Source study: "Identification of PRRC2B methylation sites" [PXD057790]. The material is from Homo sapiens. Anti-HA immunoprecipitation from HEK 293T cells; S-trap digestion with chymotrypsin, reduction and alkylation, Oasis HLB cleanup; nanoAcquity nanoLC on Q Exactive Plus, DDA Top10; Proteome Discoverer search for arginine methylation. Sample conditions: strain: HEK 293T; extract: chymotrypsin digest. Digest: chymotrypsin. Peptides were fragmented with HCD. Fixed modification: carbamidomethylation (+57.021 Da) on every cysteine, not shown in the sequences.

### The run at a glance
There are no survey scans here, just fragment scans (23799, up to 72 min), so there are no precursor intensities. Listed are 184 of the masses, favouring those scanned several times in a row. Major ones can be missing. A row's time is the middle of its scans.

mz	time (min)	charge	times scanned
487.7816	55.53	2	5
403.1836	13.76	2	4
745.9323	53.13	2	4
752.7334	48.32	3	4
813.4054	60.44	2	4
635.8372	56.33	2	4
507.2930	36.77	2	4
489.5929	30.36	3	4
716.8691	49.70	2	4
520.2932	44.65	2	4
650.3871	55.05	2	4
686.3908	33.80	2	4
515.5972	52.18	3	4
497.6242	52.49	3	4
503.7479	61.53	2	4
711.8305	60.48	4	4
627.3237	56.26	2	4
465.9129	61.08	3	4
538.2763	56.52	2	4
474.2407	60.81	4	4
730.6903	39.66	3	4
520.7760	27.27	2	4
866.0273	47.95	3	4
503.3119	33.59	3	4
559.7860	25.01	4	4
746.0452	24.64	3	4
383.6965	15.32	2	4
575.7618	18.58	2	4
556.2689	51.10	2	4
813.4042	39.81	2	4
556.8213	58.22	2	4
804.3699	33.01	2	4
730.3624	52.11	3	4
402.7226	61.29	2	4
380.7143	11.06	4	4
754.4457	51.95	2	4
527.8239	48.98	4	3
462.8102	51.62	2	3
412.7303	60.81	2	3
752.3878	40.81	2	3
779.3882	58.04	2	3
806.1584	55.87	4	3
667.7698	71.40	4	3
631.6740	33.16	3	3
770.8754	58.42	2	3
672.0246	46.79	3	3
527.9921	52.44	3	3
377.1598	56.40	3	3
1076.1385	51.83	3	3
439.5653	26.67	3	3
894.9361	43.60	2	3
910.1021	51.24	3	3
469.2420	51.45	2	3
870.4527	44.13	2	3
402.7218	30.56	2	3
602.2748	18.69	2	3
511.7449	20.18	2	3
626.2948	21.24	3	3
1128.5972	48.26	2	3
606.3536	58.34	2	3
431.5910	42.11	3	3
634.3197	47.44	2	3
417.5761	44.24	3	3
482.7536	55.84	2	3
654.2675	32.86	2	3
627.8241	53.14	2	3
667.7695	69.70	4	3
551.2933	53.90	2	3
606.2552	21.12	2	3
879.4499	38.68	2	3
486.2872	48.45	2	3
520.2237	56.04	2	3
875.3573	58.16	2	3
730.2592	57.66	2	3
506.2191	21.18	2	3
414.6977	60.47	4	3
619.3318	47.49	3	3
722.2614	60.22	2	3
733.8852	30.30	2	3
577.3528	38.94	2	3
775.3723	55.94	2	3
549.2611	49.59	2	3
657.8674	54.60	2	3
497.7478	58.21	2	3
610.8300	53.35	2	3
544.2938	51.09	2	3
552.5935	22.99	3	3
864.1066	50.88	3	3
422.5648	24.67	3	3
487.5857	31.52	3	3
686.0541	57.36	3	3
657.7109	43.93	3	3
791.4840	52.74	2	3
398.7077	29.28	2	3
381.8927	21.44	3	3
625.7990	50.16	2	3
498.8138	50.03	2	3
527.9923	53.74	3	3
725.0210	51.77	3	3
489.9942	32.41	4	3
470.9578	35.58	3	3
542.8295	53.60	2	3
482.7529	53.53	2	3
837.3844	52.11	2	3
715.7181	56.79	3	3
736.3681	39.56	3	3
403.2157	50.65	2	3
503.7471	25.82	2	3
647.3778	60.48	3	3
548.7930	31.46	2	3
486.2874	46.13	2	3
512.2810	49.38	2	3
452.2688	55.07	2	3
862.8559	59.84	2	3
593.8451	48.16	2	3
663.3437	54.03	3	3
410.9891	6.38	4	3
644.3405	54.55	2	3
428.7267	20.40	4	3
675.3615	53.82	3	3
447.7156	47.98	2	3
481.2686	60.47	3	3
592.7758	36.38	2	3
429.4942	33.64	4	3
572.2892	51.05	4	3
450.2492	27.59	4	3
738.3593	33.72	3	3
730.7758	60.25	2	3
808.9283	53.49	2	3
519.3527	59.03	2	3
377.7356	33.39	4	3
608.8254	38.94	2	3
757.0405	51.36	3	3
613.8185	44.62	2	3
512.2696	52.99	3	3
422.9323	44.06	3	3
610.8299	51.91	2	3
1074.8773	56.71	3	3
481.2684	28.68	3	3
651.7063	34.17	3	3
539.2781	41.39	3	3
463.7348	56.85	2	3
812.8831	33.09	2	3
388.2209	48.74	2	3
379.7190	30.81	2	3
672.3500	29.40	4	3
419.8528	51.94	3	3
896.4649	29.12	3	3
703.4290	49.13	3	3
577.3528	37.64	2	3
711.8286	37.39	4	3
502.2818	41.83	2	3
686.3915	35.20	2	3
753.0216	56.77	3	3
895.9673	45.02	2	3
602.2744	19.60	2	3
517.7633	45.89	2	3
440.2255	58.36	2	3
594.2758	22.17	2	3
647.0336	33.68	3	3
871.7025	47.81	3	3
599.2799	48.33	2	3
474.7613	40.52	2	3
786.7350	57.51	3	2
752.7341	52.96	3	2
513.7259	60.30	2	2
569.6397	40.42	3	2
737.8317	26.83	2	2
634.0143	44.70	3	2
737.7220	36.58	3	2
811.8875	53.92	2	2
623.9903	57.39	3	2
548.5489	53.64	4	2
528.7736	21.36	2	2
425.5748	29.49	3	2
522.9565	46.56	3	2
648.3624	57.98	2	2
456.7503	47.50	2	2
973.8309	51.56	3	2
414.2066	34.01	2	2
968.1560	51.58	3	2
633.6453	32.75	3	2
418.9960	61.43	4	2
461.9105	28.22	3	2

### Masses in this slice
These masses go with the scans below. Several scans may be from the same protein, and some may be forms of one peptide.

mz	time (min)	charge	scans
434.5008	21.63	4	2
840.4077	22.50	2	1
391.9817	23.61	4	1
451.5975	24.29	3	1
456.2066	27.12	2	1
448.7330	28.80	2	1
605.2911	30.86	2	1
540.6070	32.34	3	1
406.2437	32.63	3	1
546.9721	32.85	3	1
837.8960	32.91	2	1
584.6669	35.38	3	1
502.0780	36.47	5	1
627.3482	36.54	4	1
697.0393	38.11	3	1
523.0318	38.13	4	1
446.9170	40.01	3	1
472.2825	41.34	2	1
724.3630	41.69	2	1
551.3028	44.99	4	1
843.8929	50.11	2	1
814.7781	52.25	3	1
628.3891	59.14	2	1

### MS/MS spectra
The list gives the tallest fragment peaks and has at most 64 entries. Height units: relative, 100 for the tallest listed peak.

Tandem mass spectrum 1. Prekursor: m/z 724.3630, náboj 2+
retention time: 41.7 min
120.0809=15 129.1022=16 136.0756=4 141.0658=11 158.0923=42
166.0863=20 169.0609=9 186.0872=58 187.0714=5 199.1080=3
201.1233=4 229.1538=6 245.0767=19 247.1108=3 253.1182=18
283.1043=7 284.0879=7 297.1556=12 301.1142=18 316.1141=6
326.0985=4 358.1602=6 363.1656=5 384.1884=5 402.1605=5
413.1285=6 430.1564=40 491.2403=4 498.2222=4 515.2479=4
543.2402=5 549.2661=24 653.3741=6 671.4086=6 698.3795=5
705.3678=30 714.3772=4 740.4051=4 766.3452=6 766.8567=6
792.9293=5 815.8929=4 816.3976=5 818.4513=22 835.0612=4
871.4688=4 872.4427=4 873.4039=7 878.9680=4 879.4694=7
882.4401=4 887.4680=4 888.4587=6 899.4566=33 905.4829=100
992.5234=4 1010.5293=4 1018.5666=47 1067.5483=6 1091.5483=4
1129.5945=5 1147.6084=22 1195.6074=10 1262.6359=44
Marked peaks: 905.4829 is y8, 186.0872 is b2, 1018.5666 is y9, 1262.6359 is y11, 158.0923 is a2, 430.1564 is b4, 899.4566 is b8, 705.3678 is y6, 549.2661 is y5, 818.4513 is y7, 1147.6084 is y10, 166.0863 is y1, 245.0767 is internal DE, 301.1142 is b3, 253.1182 is y2, 120.0809 is F immonium, 297.1556 is internal PAQ, 1195.6074 is b11, 169.0609 is b2-17, 284.0879 is b3-17, 283.1043 is b3-18, 316.1141 is internal ADE, 413.1285 is b4-17, 1067.5483 is b10, 888.4587 is y8-17, 358.1602 is internal DEI, 543.2402 is b5, 384.1884 is internal PAQS, 1129.5945 is y10-18, 402.1605 is a4, 363.1656 is y3-18, 187.0714 is internal AD, 201.1233 is internal IS, 887.4680 is y8-18, 515.2479 is a5
Peptide candidates:
- NADEISLRPAQSF	near certain
From: Eukaryotic translation initiation factor 4 gamma 2 (EIF4G2, P78344)

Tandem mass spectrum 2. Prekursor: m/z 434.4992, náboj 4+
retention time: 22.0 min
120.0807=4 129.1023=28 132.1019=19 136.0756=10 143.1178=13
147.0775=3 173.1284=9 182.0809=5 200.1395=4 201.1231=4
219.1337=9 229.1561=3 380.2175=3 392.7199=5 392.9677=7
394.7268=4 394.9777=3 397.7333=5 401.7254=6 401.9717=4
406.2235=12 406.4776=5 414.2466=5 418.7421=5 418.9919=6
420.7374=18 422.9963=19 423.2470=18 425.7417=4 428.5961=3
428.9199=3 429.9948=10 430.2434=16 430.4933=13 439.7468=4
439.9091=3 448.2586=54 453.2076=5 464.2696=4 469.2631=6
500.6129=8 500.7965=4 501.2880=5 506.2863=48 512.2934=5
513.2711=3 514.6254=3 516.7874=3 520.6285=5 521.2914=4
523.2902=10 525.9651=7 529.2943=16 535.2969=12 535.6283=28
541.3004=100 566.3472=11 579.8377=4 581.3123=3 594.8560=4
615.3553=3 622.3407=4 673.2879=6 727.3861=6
Marked peaks: 448.2586 is b8^2, 506.2863 is b13^3, 132.1019 is y1, 420.7374 is y7^2, 430.2434 is parent-17^4, 430.4933 is parent-17^4 iso1, 535.2969 is b14^3, 429.9948 is parent-18^4, 219.1337 is y2, 414.2466 is b4, 201.1231 is y2-18, 439.7468 is b8-17^2, 516.7874 is b9^2, 439.9091 is b11^3, 581.3123 is b10^2
Peptide candidates:
- RTVGPRLDHERAKSL	near certain
From: Eukaryotic translation initiation factor 4 gamma 2 (EIF4G2, P78344)

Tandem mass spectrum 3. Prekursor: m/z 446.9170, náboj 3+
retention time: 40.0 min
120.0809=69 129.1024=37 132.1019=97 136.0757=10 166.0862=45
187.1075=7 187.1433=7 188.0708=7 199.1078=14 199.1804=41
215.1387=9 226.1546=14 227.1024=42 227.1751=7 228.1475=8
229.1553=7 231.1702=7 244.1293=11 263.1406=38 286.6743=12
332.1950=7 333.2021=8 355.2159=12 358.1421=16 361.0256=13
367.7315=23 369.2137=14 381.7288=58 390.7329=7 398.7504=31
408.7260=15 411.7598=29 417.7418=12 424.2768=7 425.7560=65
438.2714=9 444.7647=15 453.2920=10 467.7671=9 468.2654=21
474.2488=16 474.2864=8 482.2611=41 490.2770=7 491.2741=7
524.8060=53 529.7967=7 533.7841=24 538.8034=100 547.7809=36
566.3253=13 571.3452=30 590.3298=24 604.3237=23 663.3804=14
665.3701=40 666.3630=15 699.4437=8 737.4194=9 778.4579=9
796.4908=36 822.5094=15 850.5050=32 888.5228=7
Marked peaks: 538.8034 is b9^2, 132.1019 is y1, 120.0809 is F immonium, 425.7560 is b7^2, 263.1406 is y2, 850.5050 is b7, 604.3237 is b10^2, 358.1421 is internal PEM, 822.5094 is a7, 369.2137 is b6^2, 286.6743 is b5-18^2, 453.2920 is b4, 737.4194 is b6, 228.1475 is b2, 474.2864 is b8^2, 529.7967 is b9-18^2
Peptide candidates:
- RAPKHFLPEML	near certain
From: Eukaryotic translation initiation factor 4 gamma 2 (EIF4G2, P78344)

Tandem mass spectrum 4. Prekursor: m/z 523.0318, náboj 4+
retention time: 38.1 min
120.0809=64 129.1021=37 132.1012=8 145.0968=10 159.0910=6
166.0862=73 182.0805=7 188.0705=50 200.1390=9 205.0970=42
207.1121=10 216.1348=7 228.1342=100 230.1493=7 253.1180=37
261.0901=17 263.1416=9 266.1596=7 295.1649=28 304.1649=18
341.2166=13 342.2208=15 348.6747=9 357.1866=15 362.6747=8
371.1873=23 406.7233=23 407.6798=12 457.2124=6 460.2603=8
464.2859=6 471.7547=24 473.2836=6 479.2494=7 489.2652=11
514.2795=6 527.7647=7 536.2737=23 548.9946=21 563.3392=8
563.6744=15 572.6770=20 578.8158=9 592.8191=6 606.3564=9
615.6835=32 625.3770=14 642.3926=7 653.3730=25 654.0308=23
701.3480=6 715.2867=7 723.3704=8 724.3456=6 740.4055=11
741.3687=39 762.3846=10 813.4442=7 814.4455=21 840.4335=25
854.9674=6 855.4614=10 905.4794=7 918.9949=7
Compared with scan 1, this peptide measures about 641.39 Da heavier. Recurring here: that scan's y1, y2 and y8.
Marked peaks: 166.0862 is y1, 120.0809 is F immonium, 253.1180 is y2, 471.7547 is b9^2, 536.2737 is b10^2, 625.3770 is b6-17, 855.4614 is b16^2 iso1, 642.3926 is b6, 905.4794 is y8, 918.9949 is b17^2, 527.7647 is b10-17^2, 216.1348 is b2, 514.2795 is b14^3, 854.9674 is b16^2, 592.8191 is b11^2
Peptide candidates:
- SKKGQLNADEISLRPAQSF	near certain
From: Eukaryotic translation initiation factor 4 gamma 2 (EIF4G2, P78344)

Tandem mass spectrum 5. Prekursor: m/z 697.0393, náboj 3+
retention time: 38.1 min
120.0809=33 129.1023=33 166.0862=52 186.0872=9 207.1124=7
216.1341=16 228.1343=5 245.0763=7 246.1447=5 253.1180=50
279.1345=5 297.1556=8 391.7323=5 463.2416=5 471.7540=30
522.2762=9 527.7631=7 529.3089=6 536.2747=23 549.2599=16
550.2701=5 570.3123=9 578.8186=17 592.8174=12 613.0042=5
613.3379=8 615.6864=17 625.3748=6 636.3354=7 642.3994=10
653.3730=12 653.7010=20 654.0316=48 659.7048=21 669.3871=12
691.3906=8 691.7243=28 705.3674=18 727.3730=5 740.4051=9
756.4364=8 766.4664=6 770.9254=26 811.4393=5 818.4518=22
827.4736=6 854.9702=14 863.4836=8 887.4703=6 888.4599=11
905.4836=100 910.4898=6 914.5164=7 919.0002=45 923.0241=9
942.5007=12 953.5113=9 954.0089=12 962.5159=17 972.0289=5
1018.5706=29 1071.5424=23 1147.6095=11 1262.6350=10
The same neutral mass as scan 4, at another charge and at about the same time. The peaks in common include scan 4's b9^2, b10^2, b11^2, b16^2, b17^2, y1, y2 and y8.
Marked peaks: 905.4836 is y8, 166.0862 is y1, 253.1180 is y2, 919.0002 is b17^2, 120.0809 is F immonium, 471.7540 is b9^2, 1018.5706 is y9, 770.9254 is b14^2, 536.2747 is b10^2, 1071.5424 is b10, 818.4518 is y7, 705.3674 is y6, 962.5159 is b18^2, 216.1341 is b2, 854.9702 is b16^2, 592.8174 is b11^2, 942.5007 is b9, 954.0089 is b18-17^2, 888.4599 is y8-17, 1147.6095 is y10, 642.3994 is b6, 1262.6350 is y11, 953.5113 is b18-18^2, 186.0872 is internal GQ, 297.1556 is internal PAQ, 756.4364 is b7, 636.3354 is b12^2, 245.0763 is internal DE, 527.7631 is b10-17^2, 887.4703 is y8-18, 827.4736 is b8, 910.4898 is b17-17^2, 529.3089 is b5, 228.1343 is internal LN, 463.2416 is b9-17^2
Peptide candidates:
- SKKGQLNADEISLRPAQSF	near certain
From: Eukaryotic translation initiation factor 4 gamma 2 (EIF4G2, P78344)

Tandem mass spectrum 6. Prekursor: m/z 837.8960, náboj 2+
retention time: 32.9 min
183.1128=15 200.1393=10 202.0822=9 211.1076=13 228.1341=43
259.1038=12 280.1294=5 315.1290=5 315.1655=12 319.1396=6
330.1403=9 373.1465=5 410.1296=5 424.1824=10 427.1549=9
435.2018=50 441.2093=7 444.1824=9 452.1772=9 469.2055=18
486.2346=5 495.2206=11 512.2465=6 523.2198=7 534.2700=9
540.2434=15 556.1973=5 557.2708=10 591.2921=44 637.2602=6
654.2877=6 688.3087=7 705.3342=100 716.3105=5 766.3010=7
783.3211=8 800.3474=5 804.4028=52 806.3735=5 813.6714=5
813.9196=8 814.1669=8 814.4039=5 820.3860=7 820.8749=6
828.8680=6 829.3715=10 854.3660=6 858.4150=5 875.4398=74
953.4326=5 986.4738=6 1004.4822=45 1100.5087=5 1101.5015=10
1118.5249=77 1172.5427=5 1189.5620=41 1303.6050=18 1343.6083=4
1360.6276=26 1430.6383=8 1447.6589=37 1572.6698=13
Marked peaks: 705.3342 is y6, 1118.5249 is y10, 875.4398 is y8, 804.4028 is y7, 435.2018 is y3, 1004.4822 is y9, 591.2921 is y5, 228.1341 is b2, 1189.5620 is y11, 1447.6589 is y14, 1360.6276 is y13, 1303.6050 is y12, 469.2055 is b5-17, 540.2434 is b6-17, 211.1076 is b2-17, 259.1038 is internal NSG, 315.1655 is b3, 557.2708 is b6, 1101.5015 is y10-17, 200.1393 is a2, 202.0822 is internal NS, 330.1403 is internal SGNA, 534.2700 is y4, 783.3211 is b8-17, 1430.6383 is y14-17, 688.3087 is y6-17, 986.4738 is y9-18, 854.3660 is b9-17, 654.2877 is b7-17, 1172.5427 is y11-17, 486.2346 is b5, 953.4326 is b10-17, 373.1465 is internal NSGN, 1100.5087 is y10-18, 858.4150 is y8-17, 800.3474 is b8, 315.1290 is internal ANE, 1343.6083 is y13-17
Peptide candidates:
- LNSGNANEAVNGVREM	near certain
From: Eukaryotic translation initiation factor 4 gamma 2 (EIF4G2, P78344)

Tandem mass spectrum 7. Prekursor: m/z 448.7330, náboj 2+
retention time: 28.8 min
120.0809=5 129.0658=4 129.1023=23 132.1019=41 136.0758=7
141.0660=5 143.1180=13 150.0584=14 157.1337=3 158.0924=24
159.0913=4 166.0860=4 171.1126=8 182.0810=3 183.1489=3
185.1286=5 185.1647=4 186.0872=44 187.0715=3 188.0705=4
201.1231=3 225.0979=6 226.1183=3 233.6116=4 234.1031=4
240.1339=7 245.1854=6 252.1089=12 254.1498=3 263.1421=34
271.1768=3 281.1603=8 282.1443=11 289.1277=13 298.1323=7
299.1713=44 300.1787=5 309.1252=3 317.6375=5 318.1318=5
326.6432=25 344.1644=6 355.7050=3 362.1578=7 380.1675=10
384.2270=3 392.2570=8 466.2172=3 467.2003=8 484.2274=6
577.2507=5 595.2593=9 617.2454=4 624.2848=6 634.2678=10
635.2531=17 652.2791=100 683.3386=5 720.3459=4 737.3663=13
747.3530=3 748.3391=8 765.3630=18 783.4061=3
Marked peaks: 652.2791 is b6, 299.1713 is internal QGL, 186.0872 is internal QG, 132.1019 is y1, 326.6432 is b6^2, 158.0924 is internal QG-28, 765.3630 is b7, 635.2531 is b6-17, 737.3663 is a7, 289.1277 is b5-18^2, 143.1180 is internal GL-28, 252.1089 is b2, 380.1675 is b3, 634.2678 is b6-18, 595.2593 is b5, 171.1126 is internal GL, 467.2003 is b4, 748.3391 is b7-17, 298.1323 is b5^2, 362.1578 is b3-18, 245.1854 is y2, 624.2848 is a6, 225.0979 is b4-18^2, 318.1318 is b6-17^2, 317.6375 is b6-18^2, 577.2507 is b5-18, 234.1031 is b4^2, 747.3530 is b7-18
Peptide candidates:
- HNQSQGLL	very likely
From: Eukaryotic translation initiation factor 4 gamma 2 (EIF4G2, P78344)

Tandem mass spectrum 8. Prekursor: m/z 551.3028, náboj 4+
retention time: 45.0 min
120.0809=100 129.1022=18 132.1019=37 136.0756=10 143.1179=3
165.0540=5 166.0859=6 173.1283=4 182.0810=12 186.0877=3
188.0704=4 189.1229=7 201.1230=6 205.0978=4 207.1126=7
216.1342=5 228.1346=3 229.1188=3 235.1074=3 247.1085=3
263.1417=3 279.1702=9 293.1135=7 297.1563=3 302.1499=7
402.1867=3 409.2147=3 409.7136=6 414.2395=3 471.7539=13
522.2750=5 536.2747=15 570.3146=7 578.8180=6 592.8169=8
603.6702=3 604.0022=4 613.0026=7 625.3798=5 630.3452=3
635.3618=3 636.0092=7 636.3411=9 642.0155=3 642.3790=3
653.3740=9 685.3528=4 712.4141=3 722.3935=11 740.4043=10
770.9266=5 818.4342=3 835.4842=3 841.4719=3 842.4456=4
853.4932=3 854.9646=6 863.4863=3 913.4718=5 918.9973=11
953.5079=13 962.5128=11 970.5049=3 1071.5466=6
Against scan 4, the neutral mass is about 113.08 Da heavier. The peaks in common include scan 4's b2, b9^2, b10^2, b11^2, b16^2 and b17^2. Moved by the same mass: scan 4's y1 to 279.1702 (y2 here).
Marked peaks: 120.0809 is F immonium, 132.1019 is y1, 536.2747 is b10^2, 953.5079 is b18-18^2, 471.7539 is b9^2, 962.5128 is b18^2, 918.9973 is b17^2, 279.1702 is y2, 592.8169 is b11^2, 613.0026 is b17^3, 207.1126 is internal SF-28, 570.3146 is b16^3, 201.1230 is internal IS, 1071.5466 is b10, 854.9646 is b16^2, 770.9266 is b14^2, 216.1342 is b2, 173.1283 is internal IS-28, 228.1346 is internal LN, 186.0877 is internal GQ, 642.0155 is b18^3, 235.1074 is internal SF, 414.2395 is b8^2, 297.1563 is internal PAQ
Peptide candidates:
- SKKGQLNADEISLRPAQSFL	near certain
From: Eukaryotic translation initiation factor 4 gamma 2 (EIF4G2, P78344)

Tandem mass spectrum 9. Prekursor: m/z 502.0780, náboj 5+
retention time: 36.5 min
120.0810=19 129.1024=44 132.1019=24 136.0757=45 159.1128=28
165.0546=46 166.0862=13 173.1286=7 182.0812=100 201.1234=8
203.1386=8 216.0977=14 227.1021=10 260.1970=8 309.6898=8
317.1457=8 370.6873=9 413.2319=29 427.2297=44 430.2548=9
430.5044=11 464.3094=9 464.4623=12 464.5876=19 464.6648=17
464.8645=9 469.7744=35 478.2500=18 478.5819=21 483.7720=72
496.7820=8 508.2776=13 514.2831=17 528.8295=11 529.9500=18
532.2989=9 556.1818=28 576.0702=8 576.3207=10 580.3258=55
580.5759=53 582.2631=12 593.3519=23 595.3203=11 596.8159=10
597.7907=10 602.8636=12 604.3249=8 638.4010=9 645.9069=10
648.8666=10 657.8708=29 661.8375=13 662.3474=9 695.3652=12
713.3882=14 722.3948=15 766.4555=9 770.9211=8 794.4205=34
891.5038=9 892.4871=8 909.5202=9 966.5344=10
Marked peaks: 483.7720 is b8^2, 427.2297 is b7^2, 129.1024 is y1-18, 657.8708 is y11^2, 593.3519 is y10^2, 514.2831 is y13^3, 722.3948 is y12^2, 713.3882 is y12-18^2, 528.8295 is y9^2, 966.5344 is b8, 227.1021 is b2-17, 596.8159 is b10^2, 648.8666 is y11-18^2, 532.2989 is b9^2, 464.3094 is y8^2, 370.6873 is b6^2, 260.1970 is y2, 770.9211 is y13^2
Peptide candidates:
- DKRENPLLPEEEEQRAIAKIK	very likely
From: Eukaryotic translation initiation factor 4 gamma 2 (EIF4G2, P78344)

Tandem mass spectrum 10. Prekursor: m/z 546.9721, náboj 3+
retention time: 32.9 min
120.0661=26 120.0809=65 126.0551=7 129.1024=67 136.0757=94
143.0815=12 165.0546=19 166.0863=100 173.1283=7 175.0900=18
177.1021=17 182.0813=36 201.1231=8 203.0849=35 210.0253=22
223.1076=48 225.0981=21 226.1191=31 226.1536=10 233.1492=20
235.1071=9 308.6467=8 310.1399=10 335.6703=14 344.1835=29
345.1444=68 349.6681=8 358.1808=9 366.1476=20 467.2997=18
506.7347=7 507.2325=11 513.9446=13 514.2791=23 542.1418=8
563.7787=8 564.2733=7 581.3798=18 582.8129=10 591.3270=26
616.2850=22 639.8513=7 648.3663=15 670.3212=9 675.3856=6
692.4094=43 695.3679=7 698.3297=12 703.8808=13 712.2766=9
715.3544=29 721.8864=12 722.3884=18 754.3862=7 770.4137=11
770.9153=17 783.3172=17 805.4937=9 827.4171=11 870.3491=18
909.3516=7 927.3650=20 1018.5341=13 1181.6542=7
Marked peaks: 715.3544 is b6, 344.1835 is y3-17, 120.0661 is y1, 591.3270 is b10^2, 616.2850 is b5, 233.1492 is y2, 703.8808 is b12^2, 698.3297 is b6-17, 582.8129 is b10-17^2, 358.1808 is b6^2, 308.6467 is b5^2, 349.6681 is b6-17^2, 1181.6542 is b10, 639.8513 is b11^2, 695.3679 is b12-17^2
Peptide candidates:
- MNKNQVPKLQPQIT	very likely
From: Eukaryotic translation initiation factor 4 gamma 2 (EIF4G2, P78344)

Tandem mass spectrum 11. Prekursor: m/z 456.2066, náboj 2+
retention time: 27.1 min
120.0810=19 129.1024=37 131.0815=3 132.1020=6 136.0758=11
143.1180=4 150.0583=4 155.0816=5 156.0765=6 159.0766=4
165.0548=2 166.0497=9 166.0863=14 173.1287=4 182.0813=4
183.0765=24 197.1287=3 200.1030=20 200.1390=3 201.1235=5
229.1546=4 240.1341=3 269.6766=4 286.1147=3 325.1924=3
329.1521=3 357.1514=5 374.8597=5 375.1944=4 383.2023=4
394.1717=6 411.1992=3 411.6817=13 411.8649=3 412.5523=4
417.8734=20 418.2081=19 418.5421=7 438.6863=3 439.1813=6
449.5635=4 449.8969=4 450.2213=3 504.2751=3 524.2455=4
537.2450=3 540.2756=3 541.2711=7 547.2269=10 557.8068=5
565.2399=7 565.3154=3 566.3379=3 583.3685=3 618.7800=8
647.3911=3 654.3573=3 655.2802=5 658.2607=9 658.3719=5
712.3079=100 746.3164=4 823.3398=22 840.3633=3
Marked peaks: 712.3079 is y6, 183.0765 is b2-17, 823.3398 is y7-17, 200.1030 is b2, 120.0810 is F immonium, 166.0863 is y1, 411.6817 is y7-18^2, 655.2802 is y5, 746.3164 is b7, 524.2455 is y4, 840.3633 is y7
Peptide candidates:
- AQGMRSDF	near certain
From: Eukaryotic translation initiation factor 4 gamma 2 (EIF4G2, P78344)

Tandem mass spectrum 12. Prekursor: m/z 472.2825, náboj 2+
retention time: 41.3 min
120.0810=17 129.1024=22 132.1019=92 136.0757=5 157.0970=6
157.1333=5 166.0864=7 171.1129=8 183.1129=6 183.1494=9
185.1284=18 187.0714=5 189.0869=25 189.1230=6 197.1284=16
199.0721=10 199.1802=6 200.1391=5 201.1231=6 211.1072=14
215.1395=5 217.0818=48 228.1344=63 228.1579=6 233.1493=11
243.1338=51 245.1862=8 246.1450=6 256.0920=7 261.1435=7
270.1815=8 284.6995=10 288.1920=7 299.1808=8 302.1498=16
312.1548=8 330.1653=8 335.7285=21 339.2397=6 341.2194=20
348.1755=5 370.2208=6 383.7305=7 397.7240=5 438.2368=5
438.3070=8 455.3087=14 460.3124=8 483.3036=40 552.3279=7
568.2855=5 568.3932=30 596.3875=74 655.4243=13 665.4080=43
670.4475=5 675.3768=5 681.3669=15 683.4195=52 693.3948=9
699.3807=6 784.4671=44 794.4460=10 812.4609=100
Marked peaks: 812.4609 is b8, 132.1019 is y1, 596.3875 is b6, 683.4195 is b7, 243.1338 is y2-18, 217.0818 is internal SE, 784.4671 is a8, 665.4080 is b7-18, 483.3036 is b5, 568.3932 is a6, 189.0869 is internal SE-28, 185.1284 is internal AI, 455.3087 is a5, 655.4243 is a7, 233.1493 is b5-18^2, 199.0721 is internal SE-18, 794.4460 is b8-18, 299.1808 is b3, 330.1653 is y3-18, 261.1435 is y2, 183.1129 is internal IS-18, 370.2208 is b4, 201.1231 is internal IS, 348.1755 is y3, 157.1333 is internal AI-28
Peptide candidates:
- AARAIISEL	near certain
From: Eukaryotic translation initiation factor 4 gamma 2 (EIF4G2, P78344)

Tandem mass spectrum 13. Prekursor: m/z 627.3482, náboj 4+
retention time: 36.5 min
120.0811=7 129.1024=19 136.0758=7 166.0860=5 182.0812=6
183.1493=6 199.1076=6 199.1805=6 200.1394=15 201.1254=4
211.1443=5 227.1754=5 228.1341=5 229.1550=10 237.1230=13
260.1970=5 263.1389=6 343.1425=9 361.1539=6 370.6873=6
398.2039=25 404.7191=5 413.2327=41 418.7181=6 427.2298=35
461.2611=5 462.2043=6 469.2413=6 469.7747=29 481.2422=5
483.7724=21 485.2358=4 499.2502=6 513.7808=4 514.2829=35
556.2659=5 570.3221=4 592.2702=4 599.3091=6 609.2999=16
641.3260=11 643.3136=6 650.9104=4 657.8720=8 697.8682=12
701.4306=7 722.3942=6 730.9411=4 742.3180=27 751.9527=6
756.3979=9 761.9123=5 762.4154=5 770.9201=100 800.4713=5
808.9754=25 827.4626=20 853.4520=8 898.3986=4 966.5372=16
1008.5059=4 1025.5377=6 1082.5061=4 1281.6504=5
The same neutral mass as scan 9, in a different charge state and at about the same time. Recurring here: scan 9's b7^2, b8, b8^2, y2, y11^2, y12^2, y13^2 and y13^3.
Marked peaks: 770.9201 is y13^2, 427.2298 is b7^2, 514.2829 is y13^3, 483.7724 is b8^2, 827.4626 is y14^2, 129.1024 is y1-18, 966.5372 is b8, 853.4520 is b7, 657.8720 is y11^2, 643.3136 is b5, 418.7181 is b7-17^2, 722.3942 is y12^2, 370.6873 is b6^2, 762.4154 is y13-18^2 iso1, 260.1970 is y2, 761.9123 is y13-18^2
Peptide candidates:
- DKRENPLLPEEEEQRAIAKIK	very likely
From: Eukaryotic translation initiation factor 4 gamma 2 (EIF4G2, P78344)

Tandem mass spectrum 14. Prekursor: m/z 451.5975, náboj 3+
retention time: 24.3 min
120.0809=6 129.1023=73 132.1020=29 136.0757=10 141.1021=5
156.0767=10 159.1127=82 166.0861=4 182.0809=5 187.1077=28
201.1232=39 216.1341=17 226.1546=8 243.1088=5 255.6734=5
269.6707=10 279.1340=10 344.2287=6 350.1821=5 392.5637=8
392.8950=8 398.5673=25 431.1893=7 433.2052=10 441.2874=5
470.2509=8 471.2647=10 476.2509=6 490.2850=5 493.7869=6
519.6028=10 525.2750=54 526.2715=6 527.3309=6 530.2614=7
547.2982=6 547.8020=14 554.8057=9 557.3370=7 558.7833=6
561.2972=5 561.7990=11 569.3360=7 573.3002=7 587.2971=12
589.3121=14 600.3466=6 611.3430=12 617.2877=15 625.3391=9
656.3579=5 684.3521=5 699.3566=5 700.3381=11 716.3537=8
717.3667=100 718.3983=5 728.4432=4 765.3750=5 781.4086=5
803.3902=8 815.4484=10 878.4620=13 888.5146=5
Marked peaks: 132.1020 is y1, 216.1341 is b2, 611.3430 is b11^2, 815.4484 is y7, 269.6707 is b5^2, 554.8057 is b10^2, 569.3360 is y10^2, 344.2287 is b3, 441.2874 is b4, 718.3983 is y6, 490.2850 is b9^2
Peptide candidates:
- SKKPPPSKEELL	very likely
From: Eukaryotic translation initiation factor 4 gamma 2 (EIF4G2, P78344)

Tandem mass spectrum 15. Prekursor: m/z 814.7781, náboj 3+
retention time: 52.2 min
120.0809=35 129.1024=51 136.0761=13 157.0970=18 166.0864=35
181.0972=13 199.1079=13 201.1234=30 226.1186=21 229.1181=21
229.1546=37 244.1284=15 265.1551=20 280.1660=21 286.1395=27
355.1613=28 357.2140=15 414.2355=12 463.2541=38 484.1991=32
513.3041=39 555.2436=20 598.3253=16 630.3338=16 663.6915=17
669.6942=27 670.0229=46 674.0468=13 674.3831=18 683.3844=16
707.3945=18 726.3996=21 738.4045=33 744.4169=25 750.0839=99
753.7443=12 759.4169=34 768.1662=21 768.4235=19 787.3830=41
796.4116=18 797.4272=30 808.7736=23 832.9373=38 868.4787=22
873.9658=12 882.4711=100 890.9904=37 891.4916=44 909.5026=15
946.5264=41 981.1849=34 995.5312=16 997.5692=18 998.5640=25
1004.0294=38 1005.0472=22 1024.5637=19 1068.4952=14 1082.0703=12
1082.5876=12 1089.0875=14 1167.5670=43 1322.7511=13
Marked peaks: 882.4711 is b16^2, 946.5264 is b17^2, 1004.0294 is b18^2, 832.9373 is b15^2, 166.0864 is y1, 120.0809 is F immonium, 738.4045 is y20^3, 797.4272 is b14^2, 201.1234 is a2, 286.1395 is internal DAV, 808.7736 is parent-17^3, 229.1181 is b2, 265.1551 is y2, 995.5312 is b18-17^2, 357.2140 is internal KDL, 1089.0875 is b20^2, 873.9658 is b16-17^2, 414.2355 is internal DAVK
Peptide candidates:
- LDNGPKTINQIRQDAVKDLGVF with an M+1 precursor	very likely
From: Eukaryotic translation initiation factor 4 gamma 2 (EIF4G2, P78344)

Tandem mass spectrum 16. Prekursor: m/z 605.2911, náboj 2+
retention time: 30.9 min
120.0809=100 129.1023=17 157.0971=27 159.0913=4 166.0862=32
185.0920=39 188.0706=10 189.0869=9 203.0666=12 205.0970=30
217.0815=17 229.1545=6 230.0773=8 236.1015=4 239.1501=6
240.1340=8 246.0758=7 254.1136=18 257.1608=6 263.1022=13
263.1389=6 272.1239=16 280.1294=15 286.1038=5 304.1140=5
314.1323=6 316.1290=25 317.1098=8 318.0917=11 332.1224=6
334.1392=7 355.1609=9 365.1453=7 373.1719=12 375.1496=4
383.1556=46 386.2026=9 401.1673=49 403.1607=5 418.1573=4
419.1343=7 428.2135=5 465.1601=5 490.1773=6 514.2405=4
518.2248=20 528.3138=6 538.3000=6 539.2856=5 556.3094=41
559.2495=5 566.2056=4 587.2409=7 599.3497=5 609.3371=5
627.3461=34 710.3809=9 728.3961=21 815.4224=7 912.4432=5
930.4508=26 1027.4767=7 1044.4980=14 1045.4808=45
Marked peaks: 120.0809 is F immonium, 556.3094 is b5, 627.3461 is b6, 166.0862 is y1, 930.4508 is b9, 728.3961 is b7, 280.1294 is y2, 1044.4980 is b10, 263.1022 is y2-17, 203.0666 is internal SD, 189.0869 is internal TS, 710.3809 is b7-18, 386.2026 is b3, 317.1098 is internal SDN, 240.1340 is b2-17, 230.0773 is internal DN, 1027.4767 is b10-17, 815.4224 is b8, 528.3138 is a5, 239.1501 is b2-18, 257.1608 is b2, 538.3000 is b5-18, 304.1140 is internal TSD, 599.3497 is a6, 609.3371 is b6-18, 428.2135 is internal QEGI, 539.2856 is b5-17, 465.1601 is y4-17, 286.1038 is internal TSD-18, 912.4432 is b9-18, 418.1573 is internal TSDN, 375.1496 is internal ATSD, 514.2405 is b10-17^2, 566.2056 is y5-17
Peptide candidates:
- KQEGIATSDNF	near certain
From: Eukaryotic translation initiation factor 4 gamma 2 (EIF4G2, P78344)

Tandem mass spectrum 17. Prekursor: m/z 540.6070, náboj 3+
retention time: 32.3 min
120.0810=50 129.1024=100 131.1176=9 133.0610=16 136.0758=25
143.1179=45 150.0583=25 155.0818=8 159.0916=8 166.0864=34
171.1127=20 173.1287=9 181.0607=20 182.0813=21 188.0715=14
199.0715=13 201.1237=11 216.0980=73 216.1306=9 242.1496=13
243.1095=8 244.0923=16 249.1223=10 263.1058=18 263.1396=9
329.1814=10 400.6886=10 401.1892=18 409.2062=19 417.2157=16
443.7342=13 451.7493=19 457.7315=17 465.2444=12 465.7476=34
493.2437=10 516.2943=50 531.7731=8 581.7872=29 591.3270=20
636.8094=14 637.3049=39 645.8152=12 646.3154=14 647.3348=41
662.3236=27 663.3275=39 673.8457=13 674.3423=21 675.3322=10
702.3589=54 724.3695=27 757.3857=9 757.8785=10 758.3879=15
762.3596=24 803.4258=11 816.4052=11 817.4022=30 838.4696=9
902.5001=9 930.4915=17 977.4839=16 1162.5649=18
Marked peaks: 216.0980 is b2, 702.3589 is y12^2, 516.2943 is y4, 120.0810 is F immonium, 647.3348 is y5, 637.3049 is y11-17^2, 166.0864 is y1, 581.7872 is y10^2, 762.3596 is y6, 1162.5649 is y10, 977.4839 is y8, 646.3154 is y11^2 iso1, 636.8094 is y11-18^2, 199.0715 is b2-17, 645.8152 is y11^2, 757.8785 is y13-17^2, 329.1814 is b3, 757.3857 is y13-18^2
Peptide candidates:
- SQLQGQSKDMPPRF with an M+1 precursor	near certain
From: Eukaryotic translation initiation factor 4 gamma 2 (EIF4G2, P78344)

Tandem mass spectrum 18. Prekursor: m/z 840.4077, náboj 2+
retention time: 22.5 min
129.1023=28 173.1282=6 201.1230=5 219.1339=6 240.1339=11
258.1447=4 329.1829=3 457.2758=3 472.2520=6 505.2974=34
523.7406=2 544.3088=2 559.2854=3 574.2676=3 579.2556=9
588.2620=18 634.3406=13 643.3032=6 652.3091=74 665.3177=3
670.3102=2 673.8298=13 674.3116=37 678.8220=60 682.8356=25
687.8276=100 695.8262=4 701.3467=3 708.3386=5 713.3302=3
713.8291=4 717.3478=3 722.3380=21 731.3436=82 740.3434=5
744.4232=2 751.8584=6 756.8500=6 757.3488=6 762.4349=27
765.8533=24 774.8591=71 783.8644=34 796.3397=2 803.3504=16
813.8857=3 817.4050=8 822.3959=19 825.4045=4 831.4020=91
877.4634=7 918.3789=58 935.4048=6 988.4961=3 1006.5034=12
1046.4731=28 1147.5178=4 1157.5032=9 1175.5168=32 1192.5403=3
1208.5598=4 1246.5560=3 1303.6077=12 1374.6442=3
Marked peaks: 687.8276 is b12^2, 831.4020 is parent-18^2, 731.3436 is b13^2, 652.3091 is b11^2, 774.8591 is b14^2, 678.8220 is b12-18^2, 918.3789 is b8, 674.3116 is b6, 505.2974 is y5, 1175.5168 is b10, 1046.4731 is b9, 762.4349 is y7, 682.8356 is y12^2, 765.8533 is b14-18^2, 722.3380 is b13-18^2, 588.2620 is b10^2, 803.3504 is b7, 673.8298 is y12-18^2, 634.3406 is y6, 1006.5034 is y9, 1303.6077 is b11, 240.1339 is internal KE-18, 1157.5032 is b10-18, 579.2556 is b10-18^2, 877.4634 is y8, 173.1282 is a2, 472.2520 is b4, 643.3032 is b11-18^2, 219.1339 is y2, 201.1230 is b2, 740.3434 is y13^2, 1147.5178 is a10, 1208.5598 is y11, 258.1447 is internal KE, 457.2758 is internal KEKA, 1374.6442 is b12, 988.4961 is y9-18, 329.1829 is internal EKA, 559.2854 is b5, 744.4232 is y7-18, 523.7406 is b9^2
Peptide candidates:
- SLDRSDEDKEKASSL	near certain
From: Eukaryotic translation initiation factor 4 gamma 2 (EIF4G2, P78344)

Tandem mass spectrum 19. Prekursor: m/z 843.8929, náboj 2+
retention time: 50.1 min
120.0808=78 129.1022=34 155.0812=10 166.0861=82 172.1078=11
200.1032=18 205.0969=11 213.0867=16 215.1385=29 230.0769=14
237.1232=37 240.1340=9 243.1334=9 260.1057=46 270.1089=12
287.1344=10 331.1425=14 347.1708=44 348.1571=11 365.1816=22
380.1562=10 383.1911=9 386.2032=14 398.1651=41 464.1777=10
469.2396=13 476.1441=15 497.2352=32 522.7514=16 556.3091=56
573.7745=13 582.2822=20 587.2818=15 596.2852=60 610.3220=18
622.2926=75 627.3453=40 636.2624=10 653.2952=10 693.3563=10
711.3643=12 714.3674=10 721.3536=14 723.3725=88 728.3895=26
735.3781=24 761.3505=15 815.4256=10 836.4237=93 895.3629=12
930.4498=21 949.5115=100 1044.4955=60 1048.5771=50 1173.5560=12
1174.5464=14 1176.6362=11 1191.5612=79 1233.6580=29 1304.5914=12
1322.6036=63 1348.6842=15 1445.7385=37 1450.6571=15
Compared with scan 16, this peptide measures about 477.20 Da heavier. Recurring here: scan 16's b3, b5, b6, b7, b8, b9, b10 and y1.
Marked peaks: 166.0861 is y1, 1191.5612 is b11, 120.0808 is F immonium, 1322.6036 is b12, 1044.4955 is b10, 596.2852 is b11^2, 556.3091 is b5, 260.1057 is internal MQ, 347.1708 is y3-18, 627.3453 is b6, 237.1232 is y2, 728.3895 is b7, 365.1816 is y3, 930.4498 is b9, 200.1032 is internal QA, 610.3220 is b6-17, 522.7514 is b10^2, 587.2818 is b11-18^2, 1450.6571 is b13, 761.3505 is b14^2, 331.1425 is internal MQA, 1174.5464 is b11-17, 386.2032 is b3, 230.0769 is internal DN, 1173.5560 is b11-18, 1304.5914 is b12-18, 711.3643 is b7-17, 348.1571 is y3-17, 172.1078 is internal QA-28, 464.1777 is internal SDNF, 653.2952 is b12-17^2, 815.4256 is b8, 240.1340 is b2-17
Peptide candidates:
- KQEGIATSDNFMQAF	near certain
From: Eukaryotic translation initiation factor 4 gamma 2 (EIF4G2, P78344)
Another precursor seems to contribute: ELPDGQVITIGNERF, 2+, precursor 844.44. Ions: 243.1334 is b2, 622.2926 is y5, 735.3781 is y6, 836.4237 is y7, 949.5115 is y8, 1048.5771 is y9, 1176.6362 is y10, 1233.6580 is y11, 1348.6842 is y12, 1445.7385 is y13

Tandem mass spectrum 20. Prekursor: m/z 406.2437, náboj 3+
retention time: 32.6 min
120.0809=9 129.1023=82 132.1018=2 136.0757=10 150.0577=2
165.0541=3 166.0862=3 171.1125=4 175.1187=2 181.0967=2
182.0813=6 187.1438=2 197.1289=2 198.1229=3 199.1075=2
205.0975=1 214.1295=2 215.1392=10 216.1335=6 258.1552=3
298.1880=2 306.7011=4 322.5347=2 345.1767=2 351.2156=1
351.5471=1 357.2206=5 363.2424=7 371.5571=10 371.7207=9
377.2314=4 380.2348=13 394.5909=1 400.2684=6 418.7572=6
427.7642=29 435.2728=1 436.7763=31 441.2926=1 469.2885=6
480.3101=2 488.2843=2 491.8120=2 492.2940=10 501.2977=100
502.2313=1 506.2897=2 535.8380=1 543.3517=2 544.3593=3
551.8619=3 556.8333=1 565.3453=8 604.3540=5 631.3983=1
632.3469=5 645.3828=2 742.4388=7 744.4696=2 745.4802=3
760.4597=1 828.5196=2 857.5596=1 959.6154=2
Marked peaks: 501.2977 is y8^2, 436.7763 is y7^2, 380.2348 is y6^2, 492.2940 is y8-18^2, 120.0809 is F immonium, 371.7207 is y6-17^2, 565.3453 is y9^2, 742.4388 is y6-17, 216.1335 is b2, 377.2314 is y9^3, 198.1229 is b2-18, 166.0862 is y1, 645.3828 is y5-17, 199.1075 is b2-17, 345.1767 is b3, 556.8333 is y9-17^2, 435.2728 is y3
Peptide candidates:
- SKELPARIRF	near certain
From: Eukaryotic translation initiation factor 4 gamma 2 (EIF4G2, P78344)

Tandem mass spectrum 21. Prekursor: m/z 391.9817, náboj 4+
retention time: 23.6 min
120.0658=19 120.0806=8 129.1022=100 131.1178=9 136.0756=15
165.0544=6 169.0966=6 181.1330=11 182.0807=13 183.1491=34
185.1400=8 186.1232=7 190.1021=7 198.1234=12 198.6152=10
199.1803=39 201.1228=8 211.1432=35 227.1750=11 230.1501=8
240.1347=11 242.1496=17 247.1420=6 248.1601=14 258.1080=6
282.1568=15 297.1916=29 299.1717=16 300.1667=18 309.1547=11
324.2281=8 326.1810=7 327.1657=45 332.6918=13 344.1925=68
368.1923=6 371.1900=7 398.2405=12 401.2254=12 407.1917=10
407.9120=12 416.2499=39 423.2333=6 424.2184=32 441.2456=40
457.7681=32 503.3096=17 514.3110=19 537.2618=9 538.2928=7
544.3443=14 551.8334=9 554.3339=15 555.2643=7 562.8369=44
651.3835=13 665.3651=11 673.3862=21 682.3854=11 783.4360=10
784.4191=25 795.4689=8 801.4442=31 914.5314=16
Marked peaks: 344.1925 is b3, 327.1657 is b3-17, 562.8369 is y10^2, 441.2456 is b4, 416.2499 is y4, 199.1803 is internal LI-28, 211.1432 is internal PL, 183.1491 is internal PL-28, 424.2184 is b4-17, 457.7681 is y8^2, 801.4442 is y7, 297.1916 is internal KPA, 784.4191 is y7-17, 673.3862 is y6, 120.0658 is y1, 514.3110 is y9^2, 242.1496 is internal IQ, 914.5314 is y8, 544.3443 is y5, 248.1601 is y2, 651.3835 is b6, 398.2405 is y4-18, 401.2254 is y7^2, 407.9120 is y11^3, 309.1547 is internal NPP, 227.1750 is internal LI, 783.4360 is y7-18, 230.1501 is b2, 324.2281 is internal PLI, 371.1900 is internal IQE, 538.2928 is b5, 326.1810 is b3-18, 169.0966 is internal PA, 258.1080 is internal QE, 423.2333 is b4-18
Peptide candidates:
- KTNPPLIQEKPAKT	near certain
From: Eukaryotic translation initiation factor 4 gamma 2 (EIF4G2, P78344)

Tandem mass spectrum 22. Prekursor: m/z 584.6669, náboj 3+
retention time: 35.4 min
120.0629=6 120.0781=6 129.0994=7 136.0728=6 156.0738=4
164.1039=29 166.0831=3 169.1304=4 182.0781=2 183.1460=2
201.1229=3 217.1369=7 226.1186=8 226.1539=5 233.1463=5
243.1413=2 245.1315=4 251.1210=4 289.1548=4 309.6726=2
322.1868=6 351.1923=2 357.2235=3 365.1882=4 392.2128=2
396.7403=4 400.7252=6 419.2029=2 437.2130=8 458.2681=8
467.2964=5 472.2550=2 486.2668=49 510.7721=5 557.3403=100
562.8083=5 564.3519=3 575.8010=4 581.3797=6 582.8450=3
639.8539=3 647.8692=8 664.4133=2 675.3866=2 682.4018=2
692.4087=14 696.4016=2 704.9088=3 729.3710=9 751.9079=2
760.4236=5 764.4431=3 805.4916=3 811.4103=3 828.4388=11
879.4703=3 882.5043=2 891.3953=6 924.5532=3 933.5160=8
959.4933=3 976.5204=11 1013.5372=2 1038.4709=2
Compared with scan 10, this peptide measures about 113.08 Da heavier. Recurring here: that scan's y2. Moved by the same mass, divided by the ion's charge: that scan's b5 to 729.3710 (b6 here), b5^2 to 365.1882 (b6^2 here), b6 to 828.4388 (b7 here), b10^2 to 647.8692 (b11^2 here), b11^2 to 696.4016 (b12^2 here).
Marked peaks: 828.4388 is b7, 729.3710 is b6, 647.8692 is b11^2, 217.1369 is a2, 760.4236 is b13^2, 233.1463 is y2, 245.1315 is b2, 365.1882 is b6^2, 924.5532 is y8, 811.4103 is b7-17, 751.9079 is b13-17^2, 696.4016 is b12^2
Peptide candidates:
- LMNKNQVPKLQPQIT	very likely
From: Eukaryotic translation initiation factor 4 gamma 2 (EIF4G2, P78344)

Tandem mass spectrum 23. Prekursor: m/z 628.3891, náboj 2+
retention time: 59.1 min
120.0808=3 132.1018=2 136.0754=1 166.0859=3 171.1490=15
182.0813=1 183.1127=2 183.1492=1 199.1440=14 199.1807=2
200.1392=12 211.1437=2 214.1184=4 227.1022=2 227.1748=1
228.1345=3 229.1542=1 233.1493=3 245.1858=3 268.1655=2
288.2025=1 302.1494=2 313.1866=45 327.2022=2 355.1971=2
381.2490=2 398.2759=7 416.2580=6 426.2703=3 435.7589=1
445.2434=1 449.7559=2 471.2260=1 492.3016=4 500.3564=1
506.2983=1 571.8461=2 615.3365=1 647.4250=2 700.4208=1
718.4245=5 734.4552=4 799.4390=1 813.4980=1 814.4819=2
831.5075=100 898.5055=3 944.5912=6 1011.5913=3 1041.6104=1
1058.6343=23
Marked peaks: 898.5055 is b8, 245.1858 is y2, 1011.5913 is b9, 132.1018 is y1, 571.8461 is y10^2, 211.1437 is b2, 449.7559 is b8^2, 471.2260 is b4, 183.1492 is a2, 506.2983 is b9^2, 227.1748 is y2-18, 799.4390 is b7
Peptide candidates:
- LPEMLSKVIIL	very likely
From: Eukaryotic translation initiation factor 4 gamma 2 (EIF4G2, P78344)

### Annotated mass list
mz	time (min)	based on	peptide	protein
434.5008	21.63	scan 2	RTVGPRLDHERAKSL	EIF4G2
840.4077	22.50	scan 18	SLDRSDEDKEKASSL	EIF4G2
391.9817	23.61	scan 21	KTNPPLIQEKPAKT	EIF4G2
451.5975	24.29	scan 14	SKKPPPSKEELL	EIF4G2
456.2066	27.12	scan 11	AQGMRSDF	EIF4G2
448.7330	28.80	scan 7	HNQSQGLL	EIF4G2
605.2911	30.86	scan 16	KQEGIATSDNF	EIF4G2
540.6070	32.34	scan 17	SQLQGQSKDMPPRF with an M+1 precursor	EIF4G2
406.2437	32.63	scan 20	SKELPARIRF	EIF4G2
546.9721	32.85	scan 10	MNKNQVPKLQPQIT	EIF4G2
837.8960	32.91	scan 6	LNSGNANEAVNGVREM	EIF4G2
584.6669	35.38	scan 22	LMNKNQVPKLQPQIT	EIF4G2
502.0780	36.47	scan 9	DKRENPLLPEEEEQRAIAKIK	EIF4G2
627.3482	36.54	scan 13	DKRENPLLPEEEEQRAIAKIK	EIF4G2
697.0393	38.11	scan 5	SKKGQLNADEISLRPAQSF	EIF4G2
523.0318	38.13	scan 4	SKKGQLNADEISLRPAQSF	EIF4G2
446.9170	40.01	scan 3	RAPKHFLPEML	EIF4G2
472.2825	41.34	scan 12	AARAIISEL	EIF4G2
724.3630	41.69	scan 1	NADEISLRPAQSF	EIF4G2
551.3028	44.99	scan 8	SKKGQLNADEISLRPAQSFL	EIF4G2
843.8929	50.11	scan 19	KQEGIATSDNFMQAF	EIF4G2
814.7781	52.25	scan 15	LDNGPKTINQIRQDAVKDLGVF with an M+1 precursor	EIF4G2
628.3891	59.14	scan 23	LPEMLSKVIIL	EIF4G2

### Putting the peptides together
- Scans 1, 2, 3, 4, 5, 6, 7, 8, 9, 10, 11, 12, 13, 14, 15, 16, 17, 18, 19, 20, 21, 22 and 23: 21 peptides of Eukaryotic translation initiation factor 4 gamma 2 (EIF4G2, P78344). These scans cover residues 186-206, 259-273, 287-296, 316-337, 343-350, 440-495, 520-545, 556-603, 608-622 and 647-655 of its 907 residues.